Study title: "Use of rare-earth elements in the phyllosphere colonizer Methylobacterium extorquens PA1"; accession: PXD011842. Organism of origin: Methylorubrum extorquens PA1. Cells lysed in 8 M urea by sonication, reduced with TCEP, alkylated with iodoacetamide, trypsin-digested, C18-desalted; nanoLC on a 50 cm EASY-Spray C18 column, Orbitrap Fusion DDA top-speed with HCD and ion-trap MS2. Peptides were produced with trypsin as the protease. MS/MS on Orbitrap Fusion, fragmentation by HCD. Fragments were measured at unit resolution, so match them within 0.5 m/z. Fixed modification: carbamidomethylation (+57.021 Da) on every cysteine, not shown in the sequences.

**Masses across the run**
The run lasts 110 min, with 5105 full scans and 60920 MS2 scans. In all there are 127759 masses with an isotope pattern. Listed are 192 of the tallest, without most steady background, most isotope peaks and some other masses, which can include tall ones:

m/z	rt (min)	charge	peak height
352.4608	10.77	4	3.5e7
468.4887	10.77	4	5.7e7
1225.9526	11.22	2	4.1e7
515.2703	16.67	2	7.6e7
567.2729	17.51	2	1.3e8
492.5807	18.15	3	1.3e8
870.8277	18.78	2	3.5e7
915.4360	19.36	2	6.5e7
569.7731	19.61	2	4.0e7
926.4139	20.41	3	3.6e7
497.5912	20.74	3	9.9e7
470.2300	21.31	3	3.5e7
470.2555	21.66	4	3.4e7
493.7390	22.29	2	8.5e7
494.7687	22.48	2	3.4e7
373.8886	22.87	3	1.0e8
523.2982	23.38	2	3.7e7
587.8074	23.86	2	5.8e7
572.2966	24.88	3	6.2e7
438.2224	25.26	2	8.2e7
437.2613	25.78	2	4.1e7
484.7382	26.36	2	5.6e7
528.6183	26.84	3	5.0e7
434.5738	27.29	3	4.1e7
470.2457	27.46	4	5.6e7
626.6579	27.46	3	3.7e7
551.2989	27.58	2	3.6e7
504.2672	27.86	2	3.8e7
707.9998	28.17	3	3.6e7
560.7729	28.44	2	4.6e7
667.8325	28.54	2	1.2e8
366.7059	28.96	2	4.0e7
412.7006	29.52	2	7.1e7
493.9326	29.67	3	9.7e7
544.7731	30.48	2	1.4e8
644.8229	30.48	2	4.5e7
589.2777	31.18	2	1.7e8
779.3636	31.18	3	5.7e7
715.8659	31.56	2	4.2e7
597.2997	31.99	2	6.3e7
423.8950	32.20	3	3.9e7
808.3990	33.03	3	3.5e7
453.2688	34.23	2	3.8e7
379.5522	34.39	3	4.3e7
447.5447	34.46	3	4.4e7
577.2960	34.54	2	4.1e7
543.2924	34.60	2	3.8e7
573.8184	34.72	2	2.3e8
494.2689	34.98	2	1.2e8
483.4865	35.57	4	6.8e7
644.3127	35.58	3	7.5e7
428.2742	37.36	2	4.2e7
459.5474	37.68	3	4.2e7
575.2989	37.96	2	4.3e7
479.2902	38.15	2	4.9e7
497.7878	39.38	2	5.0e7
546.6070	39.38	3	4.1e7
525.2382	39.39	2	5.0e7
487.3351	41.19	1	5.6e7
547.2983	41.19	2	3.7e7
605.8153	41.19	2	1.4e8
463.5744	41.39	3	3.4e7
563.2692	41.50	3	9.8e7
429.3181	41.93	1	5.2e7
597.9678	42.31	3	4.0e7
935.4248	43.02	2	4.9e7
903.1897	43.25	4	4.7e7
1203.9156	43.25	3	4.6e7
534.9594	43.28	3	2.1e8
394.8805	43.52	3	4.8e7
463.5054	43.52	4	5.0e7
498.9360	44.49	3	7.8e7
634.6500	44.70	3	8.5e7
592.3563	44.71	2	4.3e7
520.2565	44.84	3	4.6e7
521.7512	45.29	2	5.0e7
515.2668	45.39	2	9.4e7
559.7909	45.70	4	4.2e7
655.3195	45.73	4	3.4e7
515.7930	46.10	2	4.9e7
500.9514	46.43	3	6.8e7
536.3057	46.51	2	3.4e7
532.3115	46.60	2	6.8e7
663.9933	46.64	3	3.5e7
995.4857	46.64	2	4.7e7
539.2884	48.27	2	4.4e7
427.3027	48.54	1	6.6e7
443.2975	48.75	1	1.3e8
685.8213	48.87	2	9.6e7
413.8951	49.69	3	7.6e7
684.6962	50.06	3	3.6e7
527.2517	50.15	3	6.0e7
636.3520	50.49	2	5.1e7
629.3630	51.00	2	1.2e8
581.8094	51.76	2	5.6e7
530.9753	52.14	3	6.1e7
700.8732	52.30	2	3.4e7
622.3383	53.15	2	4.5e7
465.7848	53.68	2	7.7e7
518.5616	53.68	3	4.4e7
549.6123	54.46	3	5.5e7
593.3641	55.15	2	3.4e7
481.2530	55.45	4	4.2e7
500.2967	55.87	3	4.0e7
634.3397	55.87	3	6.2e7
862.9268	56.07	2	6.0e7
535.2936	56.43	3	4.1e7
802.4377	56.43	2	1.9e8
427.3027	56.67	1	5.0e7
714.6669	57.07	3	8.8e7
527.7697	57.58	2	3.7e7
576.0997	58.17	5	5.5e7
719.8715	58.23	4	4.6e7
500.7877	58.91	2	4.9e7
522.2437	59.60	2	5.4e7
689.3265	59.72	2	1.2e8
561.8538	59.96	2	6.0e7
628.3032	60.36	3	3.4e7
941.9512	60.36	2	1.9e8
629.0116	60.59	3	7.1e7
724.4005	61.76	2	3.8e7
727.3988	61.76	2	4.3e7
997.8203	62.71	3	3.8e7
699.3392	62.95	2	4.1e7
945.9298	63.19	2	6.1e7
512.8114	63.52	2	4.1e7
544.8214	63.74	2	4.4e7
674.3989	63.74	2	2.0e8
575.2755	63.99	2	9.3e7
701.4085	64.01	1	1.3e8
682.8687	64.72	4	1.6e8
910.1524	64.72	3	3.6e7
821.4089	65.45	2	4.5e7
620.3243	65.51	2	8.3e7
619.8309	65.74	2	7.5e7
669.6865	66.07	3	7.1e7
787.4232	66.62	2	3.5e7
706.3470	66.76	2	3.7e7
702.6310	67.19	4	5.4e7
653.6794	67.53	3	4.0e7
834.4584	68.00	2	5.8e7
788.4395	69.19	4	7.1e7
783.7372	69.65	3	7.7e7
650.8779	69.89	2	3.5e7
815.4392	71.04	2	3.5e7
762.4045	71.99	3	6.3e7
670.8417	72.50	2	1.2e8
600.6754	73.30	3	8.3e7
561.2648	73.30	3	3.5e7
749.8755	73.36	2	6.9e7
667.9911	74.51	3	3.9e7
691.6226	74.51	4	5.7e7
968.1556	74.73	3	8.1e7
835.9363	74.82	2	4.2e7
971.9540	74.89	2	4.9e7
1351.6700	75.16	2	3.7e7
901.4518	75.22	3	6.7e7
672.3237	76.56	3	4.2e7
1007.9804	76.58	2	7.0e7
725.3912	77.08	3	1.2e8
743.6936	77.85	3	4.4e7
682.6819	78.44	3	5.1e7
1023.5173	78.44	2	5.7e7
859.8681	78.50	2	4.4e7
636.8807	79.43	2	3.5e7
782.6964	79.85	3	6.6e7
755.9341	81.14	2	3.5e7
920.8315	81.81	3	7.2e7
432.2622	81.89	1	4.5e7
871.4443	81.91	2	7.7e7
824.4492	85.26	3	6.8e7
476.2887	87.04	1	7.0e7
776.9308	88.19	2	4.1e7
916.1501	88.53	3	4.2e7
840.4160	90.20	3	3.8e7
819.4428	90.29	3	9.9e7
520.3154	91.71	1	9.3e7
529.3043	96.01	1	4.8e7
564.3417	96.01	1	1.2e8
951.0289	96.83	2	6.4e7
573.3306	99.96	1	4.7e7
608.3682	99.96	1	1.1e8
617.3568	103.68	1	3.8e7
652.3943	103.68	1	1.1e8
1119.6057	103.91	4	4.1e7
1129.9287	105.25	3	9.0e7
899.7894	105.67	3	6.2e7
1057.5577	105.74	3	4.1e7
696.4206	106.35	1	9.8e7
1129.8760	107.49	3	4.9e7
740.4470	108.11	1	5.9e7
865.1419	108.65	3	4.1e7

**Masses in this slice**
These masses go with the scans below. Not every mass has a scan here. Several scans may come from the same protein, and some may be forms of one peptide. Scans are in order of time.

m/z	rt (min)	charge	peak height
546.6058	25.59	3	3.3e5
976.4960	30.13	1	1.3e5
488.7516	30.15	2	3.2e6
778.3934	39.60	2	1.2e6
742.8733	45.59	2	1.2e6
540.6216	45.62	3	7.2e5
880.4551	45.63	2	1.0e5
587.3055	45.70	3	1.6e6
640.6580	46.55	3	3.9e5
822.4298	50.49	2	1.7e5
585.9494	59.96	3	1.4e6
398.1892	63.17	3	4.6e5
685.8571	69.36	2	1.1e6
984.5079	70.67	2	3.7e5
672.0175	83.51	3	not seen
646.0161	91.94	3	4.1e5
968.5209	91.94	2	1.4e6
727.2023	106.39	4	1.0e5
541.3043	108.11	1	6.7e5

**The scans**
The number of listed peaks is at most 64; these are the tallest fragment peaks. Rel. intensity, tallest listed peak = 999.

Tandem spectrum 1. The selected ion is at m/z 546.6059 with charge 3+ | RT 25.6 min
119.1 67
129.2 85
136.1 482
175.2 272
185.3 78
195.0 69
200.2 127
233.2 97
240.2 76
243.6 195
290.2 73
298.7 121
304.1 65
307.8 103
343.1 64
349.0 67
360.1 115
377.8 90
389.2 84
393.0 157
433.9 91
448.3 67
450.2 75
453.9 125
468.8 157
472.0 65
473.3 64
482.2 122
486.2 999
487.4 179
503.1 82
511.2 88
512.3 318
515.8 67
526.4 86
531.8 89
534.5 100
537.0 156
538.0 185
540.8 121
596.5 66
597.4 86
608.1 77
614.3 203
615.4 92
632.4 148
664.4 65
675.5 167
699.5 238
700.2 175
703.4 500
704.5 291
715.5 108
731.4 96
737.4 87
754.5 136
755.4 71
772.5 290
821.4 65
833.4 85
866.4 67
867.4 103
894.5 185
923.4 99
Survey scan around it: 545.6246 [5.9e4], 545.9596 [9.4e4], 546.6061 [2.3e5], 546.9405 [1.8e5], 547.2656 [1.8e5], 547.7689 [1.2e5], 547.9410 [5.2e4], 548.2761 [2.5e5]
Matches:
* RPAGYSAYGTQPVDR [99%]
Source protein: Uncharacterized protein (TK0001_3429, A0A2N9ARR3, Methylorubrum extorquens)
Annotation:
129.2,a1
136.1,Imm-Y
175.2,y1
290.2,y2
307.8,y5²⁺ or b6-H2O²⁺
389.2,y3
433.9,b8²⁺
486.2,y4
512.3,b10²⁺
540.8,prec-H2O³⁺
597.4,y5-NH3
614.3,y5
615.4,y5+i
632.4,b6
703.4,b7
704.5,b7+i
715.5,y6
772.5,y7
866.4,b8
923.4,b9

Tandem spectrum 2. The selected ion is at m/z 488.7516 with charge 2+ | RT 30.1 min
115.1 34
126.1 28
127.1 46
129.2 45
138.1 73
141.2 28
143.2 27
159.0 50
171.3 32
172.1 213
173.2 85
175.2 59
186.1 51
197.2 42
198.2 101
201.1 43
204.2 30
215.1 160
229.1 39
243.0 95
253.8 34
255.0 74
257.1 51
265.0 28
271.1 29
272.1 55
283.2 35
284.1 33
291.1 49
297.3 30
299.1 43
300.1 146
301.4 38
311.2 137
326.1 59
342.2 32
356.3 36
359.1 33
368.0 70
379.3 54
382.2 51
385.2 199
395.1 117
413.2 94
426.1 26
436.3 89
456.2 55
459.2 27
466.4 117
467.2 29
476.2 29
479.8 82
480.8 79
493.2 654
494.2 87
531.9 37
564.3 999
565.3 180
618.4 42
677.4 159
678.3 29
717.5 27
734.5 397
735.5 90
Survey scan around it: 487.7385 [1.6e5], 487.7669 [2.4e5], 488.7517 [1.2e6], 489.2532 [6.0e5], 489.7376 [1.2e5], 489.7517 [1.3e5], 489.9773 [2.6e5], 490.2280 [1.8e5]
Matches:
* GGGAGLAGGGFR [99%]
Source protein: Lectin-like protein BA14k (KEC54_17715, A0AAX3WA02, Methylorubrum extorquens)
Annotation:
115.1,b2
172.1,b3
175.2,y1
215.1,a4
243.0,b4
272.1,a5
300.1,b5
379.3,y3
385.2,a6
395.1,b6-H2O
413.2,b6
436.3,y4
466.4,b7-H2O
467.2,b7-H2O+i
476.2,y5-NH3
479.8,prec-H2O²⁺
493.2,y5
494.2,y5+i
564.3,y6
565.3,y6+i
677.4,y7
678.3,y7+i
734.5,y8
735.5,y8+i

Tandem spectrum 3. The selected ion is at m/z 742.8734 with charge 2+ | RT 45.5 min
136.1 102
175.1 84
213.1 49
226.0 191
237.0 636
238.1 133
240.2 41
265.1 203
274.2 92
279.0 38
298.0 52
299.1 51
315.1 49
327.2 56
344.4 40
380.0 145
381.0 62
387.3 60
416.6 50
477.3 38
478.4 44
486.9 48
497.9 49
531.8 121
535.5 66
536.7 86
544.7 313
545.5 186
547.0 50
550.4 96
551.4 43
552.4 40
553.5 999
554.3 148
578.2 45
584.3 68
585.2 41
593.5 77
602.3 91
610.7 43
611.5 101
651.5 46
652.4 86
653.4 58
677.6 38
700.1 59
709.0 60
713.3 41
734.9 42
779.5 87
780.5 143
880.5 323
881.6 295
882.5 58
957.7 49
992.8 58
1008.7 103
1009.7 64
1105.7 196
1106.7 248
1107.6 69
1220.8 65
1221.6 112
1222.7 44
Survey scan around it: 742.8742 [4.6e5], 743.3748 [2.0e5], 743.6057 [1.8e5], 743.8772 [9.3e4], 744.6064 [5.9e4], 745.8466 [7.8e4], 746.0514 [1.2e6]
Matches:
* TYDPQTQTYIVR [99%]
Source protein: Lectin-like protein BA14k (KEC54_17715, A0AAX3WA02, Methylorubrum extorquens)
Annotation:
136.1,Imm-Y
175.1,y1
237.0,a2
265.1,b2
274.2,y2
380.0,b3
387.3,y3
477.3,b4
544.7,y9-H2O²⁺
550.4,y4
551.4,y4+i
553.5,y9²⁺
651.5,y5
779.5,y6
880.5,y7
1008.7,y8
1009.7,y8+i
1105.7,y9
1220.8,y10

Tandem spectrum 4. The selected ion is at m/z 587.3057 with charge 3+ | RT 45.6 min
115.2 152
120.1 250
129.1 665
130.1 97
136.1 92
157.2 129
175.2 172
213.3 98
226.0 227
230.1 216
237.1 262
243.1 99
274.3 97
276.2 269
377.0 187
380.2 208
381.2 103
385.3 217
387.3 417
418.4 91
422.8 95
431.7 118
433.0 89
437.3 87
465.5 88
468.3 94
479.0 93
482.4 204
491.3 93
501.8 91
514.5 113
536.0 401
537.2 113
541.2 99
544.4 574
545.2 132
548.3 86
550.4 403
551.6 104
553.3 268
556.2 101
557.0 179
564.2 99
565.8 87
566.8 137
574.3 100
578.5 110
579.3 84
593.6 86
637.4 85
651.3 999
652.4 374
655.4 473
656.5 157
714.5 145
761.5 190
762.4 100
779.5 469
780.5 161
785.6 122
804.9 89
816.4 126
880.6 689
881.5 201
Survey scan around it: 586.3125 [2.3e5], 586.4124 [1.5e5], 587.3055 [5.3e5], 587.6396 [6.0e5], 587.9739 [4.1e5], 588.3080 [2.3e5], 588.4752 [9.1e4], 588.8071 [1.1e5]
Against scan 3, the neutral mass is about 275.16 Da heavier. The peaks in common include that scan's y1, y2, y3, y4, y5, y6, y7 and y9²⁺. Moved by the same mass: that scan's b3 to 655.4 (b5 here).
Matches:
* FKTYDPQTQTYIVR [99%]
Source protein: Lectin-like protein BA14k (KEC54_17715, A0AAX3WA02, Methylorubrum extorquens)
Annotation:
120.1,Imm-F
136.1,Imm-Y
157.2,y1-H2O
175.2,y1
274.3,y2
276.2,b2
377.0,b6²⁺
387.3,y3
491.3,b8²⁺
550.4,y4
553.3,y9²⁺
637.4,b5-H2O
651.3,y5
652.4,y5+i
655.4,b5
656.5,b5+i
779.5,y6
780.5,y6+i
880.6,y7
881.5,y7+i

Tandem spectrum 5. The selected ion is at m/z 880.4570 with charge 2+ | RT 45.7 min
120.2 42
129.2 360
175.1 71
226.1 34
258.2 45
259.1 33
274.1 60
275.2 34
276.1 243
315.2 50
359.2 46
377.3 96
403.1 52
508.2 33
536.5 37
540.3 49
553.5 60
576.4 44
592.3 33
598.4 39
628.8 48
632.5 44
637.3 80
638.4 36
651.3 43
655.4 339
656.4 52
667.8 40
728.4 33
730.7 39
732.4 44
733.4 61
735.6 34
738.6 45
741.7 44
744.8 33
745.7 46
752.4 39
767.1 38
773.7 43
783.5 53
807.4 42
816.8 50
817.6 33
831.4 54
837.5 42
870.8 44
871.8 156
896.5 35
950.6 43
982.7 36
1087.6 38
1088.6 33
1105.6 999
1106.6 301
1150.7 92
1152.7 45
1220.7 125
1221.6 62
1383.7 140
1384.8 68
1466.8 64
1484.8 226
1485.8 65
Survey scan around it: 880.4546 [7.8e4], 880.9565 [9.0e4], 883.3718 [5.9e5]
The same neutral mass as scan 4, in a different charge state and at about the same time. Recurring here: that scan's b2, b5, y1, y2, y5 and y9²⁺.
Matches:
* FKTYDPQTQTYIVR [99%]
Source protein: Lectin-like protein BA14k (KEC54_17715, A0AAX3WA02, Methylorubrum extorquens)
Annotation:
175.1,y1
258.2,b2-H2O
274.1,y2
276.1,b2
359.2,b3-H2O
377.3,b3
540.3,b4
553.5,y9²⁺
637.3,b5-H2O
651.3,y5
655.4,b5
656.4,b5+i
752.4,b6
871.8,prec-H2O²⁺
1087.6,y9-H2O
1105.6,y9
1106.6,y9+i
1220.7,y10
1221.6,y10+i
1383.7,y11
1384.8,y11+i
1466.8,y12-H2O
1484.8,y12
1485.8,y12+i

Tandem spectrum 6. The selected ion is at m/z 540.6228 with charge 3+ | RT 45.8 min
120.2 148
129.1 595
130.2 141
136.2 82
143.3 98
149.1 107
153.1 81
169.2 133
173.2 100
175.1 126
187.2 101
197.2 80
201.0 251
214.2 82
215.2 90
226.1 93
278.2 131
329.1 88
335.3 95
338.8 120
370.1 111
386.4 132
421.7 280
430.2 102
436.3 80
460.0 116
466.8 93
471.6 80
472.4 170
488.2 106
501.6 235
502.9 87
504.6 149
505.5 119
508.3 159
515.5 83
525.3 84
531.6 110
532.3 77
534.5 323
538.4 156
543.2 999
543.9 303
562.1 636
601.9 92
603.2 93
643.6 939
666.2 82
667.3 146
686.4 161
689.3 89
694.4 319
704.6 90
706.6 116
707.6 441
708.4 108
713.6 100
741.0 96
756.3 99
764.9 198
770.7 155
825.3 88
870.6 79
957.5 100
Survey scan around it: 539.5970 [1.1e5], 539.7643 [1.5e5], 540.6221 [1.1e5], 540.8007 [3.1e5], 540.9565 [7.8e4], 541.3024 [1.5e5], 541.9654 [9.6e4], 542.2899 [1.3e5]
Matches: no confident match

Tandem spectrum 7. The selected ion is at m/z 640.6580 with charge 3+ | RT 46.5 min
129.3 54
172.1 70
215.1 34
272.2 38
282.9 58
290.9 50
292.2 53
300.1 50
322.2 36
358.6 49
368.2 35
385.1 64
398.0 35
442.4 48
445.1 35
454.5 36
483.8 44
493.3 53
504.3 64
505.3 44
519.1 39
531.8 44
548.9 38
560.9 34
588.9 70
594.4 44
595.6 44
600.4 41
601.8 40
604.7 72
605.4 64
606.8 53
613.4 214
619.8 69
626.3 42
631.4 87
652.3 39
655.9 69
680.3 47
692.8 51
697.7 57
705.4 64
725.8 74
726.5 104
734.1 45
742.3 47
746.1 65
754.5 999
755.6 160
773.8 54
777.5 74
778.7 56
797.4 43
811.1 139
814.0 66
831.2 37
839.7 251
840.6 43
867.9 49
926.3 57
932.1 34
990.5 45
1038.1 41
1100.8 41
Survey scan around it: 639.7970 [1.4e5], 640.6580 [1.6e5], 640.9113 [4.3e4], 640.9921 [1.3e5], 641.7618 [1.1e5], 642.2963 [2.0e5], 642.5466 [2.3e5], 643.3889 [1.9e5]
Against scan 2, the neutral mass is about 943.46 Da heavier. Recurring here: scan 2's b3, b5 and y5.
Matches:
* GGGAGIGGGGFRGGGAGLAGGGFR [90%]
Source protein: Lectin-like protein BA14k (KEC54_17715, A0AAX3WA02, Methylorubrum extorquens)
Annotation:
172.1,b3
300.1,b5
322.2,y2
493.3,y5
613.4,b17-H2O²⁺ or a10
631.4,y14-H2O²⁺
754.5,y18²⁺
811.1,y19²⁺
839.7,y20²⁺
932.1,y23²⁺

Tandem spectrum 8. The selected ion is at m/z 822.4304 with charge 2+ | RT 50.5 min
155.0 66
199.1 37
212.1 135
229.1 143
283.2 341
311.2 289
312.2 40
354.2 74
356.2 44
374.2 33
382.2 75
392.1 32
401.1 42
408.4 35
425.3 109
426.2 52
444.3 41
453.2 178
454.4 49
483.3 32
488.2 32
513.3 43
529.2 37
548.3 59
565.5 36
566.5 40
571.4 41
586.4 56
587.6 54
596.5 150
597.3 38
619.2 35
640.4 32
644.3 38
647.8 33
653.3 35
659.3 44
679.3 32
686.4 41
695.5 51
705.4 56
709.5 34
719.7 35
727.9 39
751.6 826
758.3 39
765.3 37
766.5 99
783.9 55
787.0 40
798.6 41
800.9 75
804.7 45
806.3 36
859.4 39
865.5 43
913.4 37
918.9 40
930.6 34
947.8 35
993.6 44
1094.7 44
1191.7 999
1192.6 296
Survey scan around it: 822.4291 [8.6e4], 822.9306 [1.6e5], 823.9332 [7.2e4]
Matches:
* AAPGGVPTQVAFSQASR [99%]
Source protein: Dihydroxy-acid dehydratase (ilvD, A0AAX3WB59, Methylorubrum extorquens)
Annotation:
212.1,a3
354.2,b5
425.3,a6
444.3,y4-NH3
453.2,b6
454.4,b6+i
548.3,y5
596.5,y11²⁺
695.5,y6
751.6,y15²⁺
766.5,y7
865.5,y8
993.6,y9
1094.7,y10
1191.7,y11
1192.6,y11+i

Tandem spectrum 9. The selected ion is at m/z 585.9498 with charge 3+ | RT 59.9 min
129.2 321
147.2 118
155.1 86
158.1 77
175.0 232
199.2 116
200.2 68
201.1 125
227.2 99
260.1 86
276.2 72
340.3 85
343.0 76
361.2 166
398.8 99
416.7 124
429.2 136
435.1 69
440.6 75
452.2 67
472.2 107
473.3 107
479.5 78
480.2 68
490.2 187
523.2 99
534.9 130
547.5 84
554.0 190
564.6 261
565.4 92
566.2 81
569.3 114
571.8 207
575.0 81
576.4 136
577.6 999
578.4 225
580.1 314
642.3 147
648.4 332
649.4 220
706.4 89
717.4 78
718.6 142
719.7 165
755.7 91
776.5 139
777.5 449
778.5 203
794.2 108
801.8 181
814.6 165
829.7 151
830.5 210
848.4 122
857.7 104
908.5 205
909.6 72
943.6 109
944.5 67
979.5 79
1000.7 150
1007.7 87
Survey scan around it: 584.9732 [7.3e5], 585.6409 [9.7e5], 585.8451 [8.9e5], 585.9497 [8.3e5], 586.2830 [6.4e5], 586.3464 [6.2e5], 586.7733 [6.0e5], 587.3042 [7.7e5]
Matches:
* AAAEHLLAMAESAEGER [99%]
Source protein: 6-phosphogluconolactonase (pgl, A0AAX3WF88, Methylorubrum extorquens)
Annotation:
158.1,y1-NH3
175.0,y1
361.2,y3
452.2,a5
472.2,y13³⁺ or y4-H2O
473.3,y4-NH3
480.2,b5
580.1,prec-H2O³⁺
648.4,y6
706.4,b7
777.5,b8 or y7
848.4,y8
908.5,b9
909.6,b9+i

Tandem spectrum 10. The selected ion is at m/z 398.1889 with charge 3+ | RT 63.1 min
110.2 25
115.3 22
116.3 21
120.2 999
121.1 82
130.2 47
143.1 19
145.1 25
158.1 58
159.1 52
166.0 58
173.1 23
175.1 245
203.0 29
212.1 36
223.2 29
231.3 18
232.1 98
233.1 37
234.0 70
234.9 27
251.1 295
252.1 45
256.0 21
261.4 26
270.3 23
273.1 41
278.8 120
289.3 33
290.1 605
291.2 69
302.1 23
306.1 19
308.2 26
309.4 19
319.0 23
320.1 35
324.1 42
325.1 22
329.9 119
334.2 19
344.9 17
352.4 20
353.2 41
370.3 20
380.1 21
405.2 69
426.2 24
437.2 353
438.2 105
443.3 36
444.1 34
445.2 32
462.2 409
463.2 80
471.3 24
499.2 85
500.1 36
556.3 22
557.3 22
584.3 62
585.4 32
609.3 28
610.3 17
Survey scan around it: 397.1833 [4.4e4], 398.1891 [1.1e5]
Matches:
* IHWFFGDDR [99%]
Source protein: 6-phosphogluconolactonase (pgl, A0AAX3WF88, Methylorubrum extorquens)
Annotation:
120.2,Imm-F
158.1,y1-NH3
175.1,y1
232.1,y4²⁺
251.1,b2
290.1,y2
405.2,y3
437.2,b3
438.2,b3+i
462.2,y4
463.2,y4+i
584.3,b4
609.3,y5

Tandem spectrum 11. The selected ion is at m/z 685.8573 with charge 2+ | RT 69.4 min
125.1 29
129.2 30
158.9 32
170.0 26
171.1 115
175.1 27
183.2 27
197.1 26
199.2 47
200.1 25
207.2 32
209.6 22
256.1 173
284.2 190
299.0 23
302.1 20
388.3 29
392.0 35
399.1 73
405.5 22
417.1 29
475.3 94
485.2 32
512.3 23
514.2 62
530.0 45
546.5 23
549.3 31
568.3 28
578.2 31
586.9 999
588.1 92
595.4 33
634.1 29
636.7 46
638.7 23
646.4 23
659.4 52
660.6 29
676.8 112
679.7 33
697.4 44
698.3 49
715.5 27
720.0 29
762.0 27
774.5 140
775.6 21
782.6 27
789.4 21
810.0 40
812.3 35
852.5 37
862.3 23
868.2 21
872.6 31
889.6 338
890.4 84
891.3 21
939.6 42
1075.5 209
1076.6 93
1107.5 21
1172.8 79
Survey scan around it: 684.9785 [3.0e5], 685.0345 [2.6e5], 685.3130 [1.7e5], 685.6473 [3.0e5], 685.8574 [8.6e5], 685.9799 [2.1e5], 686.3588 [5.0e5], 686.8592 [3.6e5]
Matches:
* VVPWDDALSNVR [99%]
Source protein: 6-phosphogluconolactonase (pgl, A0AAX3WF88, Methylorubrum extorquens)
Annotation:
171.1,a2
175.1,y1
199.2,b2
256.1,y2-H2O
388.3,y3
475.3,y4
586.9,y10²⁺
659.4,y6
660.6,y6+i
676.8,prec-H2O²⁺
774.5,y7
775.6,y7+i
889.6,y8
890.4,y8+i
1075.5,y9
1076.6,y9+i

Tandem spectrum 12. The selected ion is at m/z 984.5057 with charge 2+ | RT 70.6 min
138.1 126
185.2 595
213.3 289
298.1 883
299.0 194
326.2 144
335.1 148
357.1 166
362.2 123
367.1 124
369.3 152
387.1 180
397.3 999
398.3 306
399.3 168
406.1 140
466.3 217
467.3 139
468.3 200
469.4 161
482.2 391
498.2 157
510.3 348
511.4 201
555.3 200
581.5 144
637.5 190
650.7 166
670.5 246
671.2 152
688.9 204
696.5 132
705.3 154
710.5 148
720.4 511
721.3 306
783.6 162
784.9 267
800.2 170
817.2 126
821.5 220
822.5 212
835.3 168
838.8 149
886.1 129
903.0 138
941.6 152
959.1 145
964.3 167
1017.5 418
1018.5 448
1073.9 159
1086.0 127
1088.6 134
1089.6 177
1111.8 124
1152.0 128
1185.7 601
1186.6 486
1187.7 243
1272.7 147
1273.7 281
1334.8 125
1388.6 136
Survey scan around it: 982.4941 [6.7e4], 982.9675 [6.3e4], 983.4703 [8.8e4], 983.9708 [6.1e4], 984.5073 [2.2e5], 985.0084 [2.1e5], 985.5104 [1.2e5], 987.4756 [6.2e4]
Matches:
* AILVLADSPAPVTPCGACR [99%]
Source protein: Cytidine deaminase (BK022_27290, A0A1S1NR98, Methylorubrum extorquens)
Annotation:
185.2,b2
298.1,b3
335.1,y2
369.3,a4
397.3,b4
398.3,b4+i
406.1,y3
510.3,b5
581.5,b6
696.5,b7
720.4,y6
721.3,y6+i
783.6,b8
821.5,y7
1017.5,y9
1088.6,y10
1185.7,y11
1186.6,y11+i
1272.7,y12

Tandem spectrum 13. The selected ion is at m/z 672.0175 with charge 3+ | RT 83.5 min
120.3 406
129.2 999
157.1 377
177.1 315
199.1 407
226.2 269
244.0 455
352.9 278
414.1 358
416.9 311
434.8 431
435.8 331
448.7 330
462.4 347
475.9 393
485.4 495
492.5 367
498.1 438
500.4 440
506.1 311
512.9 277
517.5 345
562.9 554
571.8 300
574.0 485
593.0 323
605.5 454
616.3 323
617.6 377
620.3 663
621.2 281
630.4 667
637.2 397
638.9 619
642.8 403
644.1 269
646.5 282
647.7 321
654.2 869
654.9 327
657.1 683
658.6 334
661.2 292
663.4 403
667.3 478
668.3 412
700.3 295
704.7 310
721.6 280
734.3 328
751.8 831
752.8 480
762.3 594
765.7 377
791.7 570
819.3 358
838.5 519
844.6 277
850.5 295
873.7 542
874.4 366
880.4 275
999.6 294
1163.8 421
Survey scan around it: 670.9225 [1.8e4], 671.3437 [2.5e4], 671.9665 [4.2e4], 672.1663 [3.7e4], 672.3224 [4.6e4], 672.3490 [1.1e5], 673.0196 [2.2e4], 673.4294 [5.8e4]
Matches: none found

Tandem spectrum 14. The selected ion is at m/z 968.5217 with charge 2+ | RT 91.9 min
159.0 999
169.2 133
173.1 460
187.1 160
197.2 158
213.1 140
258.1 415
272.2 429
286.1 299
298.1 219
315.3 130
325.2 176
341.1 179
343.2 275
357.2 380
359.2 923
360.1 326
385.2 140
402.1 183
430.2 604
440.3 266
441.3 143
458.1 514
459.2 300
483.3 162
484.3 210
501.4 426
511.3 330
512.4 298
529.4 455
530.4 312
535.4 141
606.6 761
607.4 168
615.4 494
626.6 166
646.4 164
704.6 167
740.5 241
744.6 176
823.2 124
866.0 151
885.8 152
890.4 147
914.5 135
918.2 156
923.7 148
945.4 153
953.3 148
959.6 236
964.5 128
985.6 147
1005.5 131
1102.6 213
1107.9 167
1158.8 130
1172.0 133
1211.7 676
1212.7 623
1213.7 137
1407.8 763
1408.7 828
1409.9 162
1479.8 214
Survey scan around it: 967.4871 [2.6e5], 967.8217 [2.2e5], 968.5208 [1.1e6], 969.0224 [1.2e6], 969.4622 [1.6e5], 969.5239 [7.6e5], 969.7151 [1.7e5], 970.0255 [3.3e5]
Matches:
* TAWVAPVPEAGLEPFVPR [99%]
Source protein: 6-phosphogluconolactonase (pgl, A0AAX3WF88, Methylorubrum extorquens)
Annotation:
159.0,Imm-W
173.1,b2
272.2,y2
359.2,b3
360.1,b3+i
440.3,b4-H2O
458.1,b4
484.3,y9-H2O²⁺
511.3,b5-H2O
529.4,b5
606.6,y11²⁺
615.4,y5
704.6,y13²⁺
744.6,y6
914.5,y8
918.2,y17²⁺
959.6,prec-H2O²⁺
985.6,y9
1211.7,y11
1212.7,y11+i
1407.8,y13
1408.7,y13+i

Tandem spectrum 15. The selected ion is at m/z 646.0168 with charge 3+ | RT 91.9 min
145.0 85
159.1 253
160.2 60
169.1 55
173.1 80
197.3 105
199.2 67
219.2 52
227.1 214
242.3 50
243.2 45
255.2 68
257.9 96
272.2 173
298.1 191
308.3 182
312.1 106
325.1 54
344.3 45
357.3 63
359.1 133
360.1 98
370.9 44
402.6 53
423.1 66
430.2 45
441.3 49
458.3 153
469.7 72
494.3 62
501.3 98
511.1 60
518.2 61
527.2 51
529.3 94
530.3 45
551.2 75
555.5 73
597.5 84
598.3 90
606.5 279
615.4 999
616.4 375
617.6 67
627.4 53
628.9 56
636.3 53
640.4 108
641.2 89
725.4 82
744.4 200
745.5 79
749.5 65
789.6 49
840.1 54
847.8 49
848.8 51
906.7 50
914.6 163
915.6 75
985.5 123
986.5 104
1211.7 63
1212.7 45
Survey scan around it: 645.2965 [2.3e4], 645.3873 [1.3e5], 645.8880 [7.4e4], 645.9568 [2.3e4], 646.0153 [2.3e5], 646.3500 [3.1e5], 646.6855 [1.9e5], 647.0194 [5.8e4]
Same neutral mass as scan 14, in a different charge state and at about the same time. Recurring here: scan 14's b5, y2, y5, y6, y8, y9, y11 and y11²⁺.
Matches:
* TAWVAPVPEAGLEPFVPR [99%]
Source protein: 6-phosphogluconolactonase (pgl, A0AAX3WF88, Methylorubrum extorquens)
Annotation:
145.0,a2
159.1,Imm-W
173.1,b2
255.2,y2-NH3
272.2,y2
308.3,y5²⁺
359.1,b3
501.3,y4-NH3 or a5
518.2,y4
529.3,b5
606.5,y11²⁺
615.4,y5
616.4,y5+i
640.4,prec-H2O³⁺
725.4,b7
744.4,y6
745.5,y6+i
789.6,y15²⁺
914.6,y8
915.6,y8+i
985.5,y9
1211.7,y11
1212.7,y11+i

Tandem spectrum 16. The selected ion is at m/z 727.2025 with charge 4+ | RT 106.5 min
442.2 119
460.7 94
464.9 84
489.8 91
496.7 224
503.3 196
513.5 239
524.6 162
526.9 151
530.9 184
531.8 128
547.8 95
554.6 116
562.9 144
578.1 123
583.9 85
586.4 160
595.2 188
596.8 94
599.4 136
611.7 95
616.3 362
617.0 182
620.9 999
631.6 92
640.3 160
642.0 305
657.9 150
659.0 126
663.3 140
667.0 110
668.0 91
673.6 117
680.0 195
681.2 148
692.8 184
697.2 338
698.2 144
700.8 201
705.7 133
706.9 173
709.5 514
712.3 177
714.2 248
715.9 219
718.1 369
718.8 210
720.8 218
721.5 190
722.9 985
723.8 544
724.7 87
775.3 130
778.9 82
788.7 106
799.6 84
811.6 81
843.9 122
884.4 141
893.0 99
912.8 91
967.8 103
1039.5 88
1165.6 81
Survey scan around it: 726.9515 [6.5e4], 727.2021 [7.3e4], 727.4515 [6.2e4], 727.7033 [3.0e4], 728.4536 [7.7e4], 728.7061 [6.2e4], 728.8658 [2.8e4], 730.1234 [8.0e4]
Matches: unidentified

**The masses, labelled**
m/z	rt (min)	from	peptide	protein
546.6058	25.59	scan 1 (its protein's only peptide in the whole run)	RPAGYSAYGTQPVDR	Uncharacterized protein (A0A2N9ARR3) (rests on one peptide)
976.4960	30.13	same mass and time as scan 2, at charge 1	GGGAGLAGGGFR	Lectin-like protein BA14k (A0AAX3WA02)
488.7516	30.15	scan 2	GGGAGLAGGGFR	Lectin-like protein BA14k (A0AAX3WA02)
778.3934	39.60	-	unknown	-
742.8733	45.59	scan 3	TYDPQTQTYIVR	Lectin-like protein BA14k (A0AAX3WA02)
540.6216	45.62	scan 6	unknown	-
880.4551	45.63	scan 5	FKTYDPQTQTYIVR	Lectin-like protein BA14k (A0AAX3WA02)
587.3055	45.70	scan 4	FKTYDPQTQTYIVR	Lectin-like protein BA14k (A0AAX3WA02)
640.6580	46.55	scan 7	GGGAGIGGGGFRGGGAGLAGGGFR	Lectin-like protein BA14k (A0AAX3WA02)
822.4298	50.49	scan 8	AAPGGVPTQVAFSQASR	ilvD
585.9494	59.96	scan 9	AAAEHLLAMAESAEGER	pgl
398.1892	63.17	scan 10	IHWFFGDDR	pgl
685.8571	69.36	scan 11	VVPWDDALSNVR	pgl
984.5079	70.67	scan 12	AILVLADSPAPVTPCGACR	Cytidine deaminase (A0A1S1NR98)
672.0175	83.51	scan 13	unknown	-
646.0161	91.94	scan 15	TAWVAPVPEAGLEPFVPR	pgl
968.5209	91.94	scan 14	TAWVAPVPEAGLEPFVPR	pgl
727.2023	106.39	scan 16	unknown	-
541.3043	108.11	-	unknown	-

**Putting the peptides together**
- Scans 2, 3, 4, 5 and 7: 4 peptides of Lectin-like protein BA14k (KEC54_17715, A0AAX3WA02, Methylorubrum extorquens). These scans cover residues 65-88 and 224-237 of its 245 residues.
- Scans 9, 10, 11, 14 and 15: 4 peptides of 6-phosphogluconolactonase (pgl, A0AAX3WF88, Methylorubrum extorquens). These scans cover residues 20-36, 68-88 and 168-185 of its 243 residues.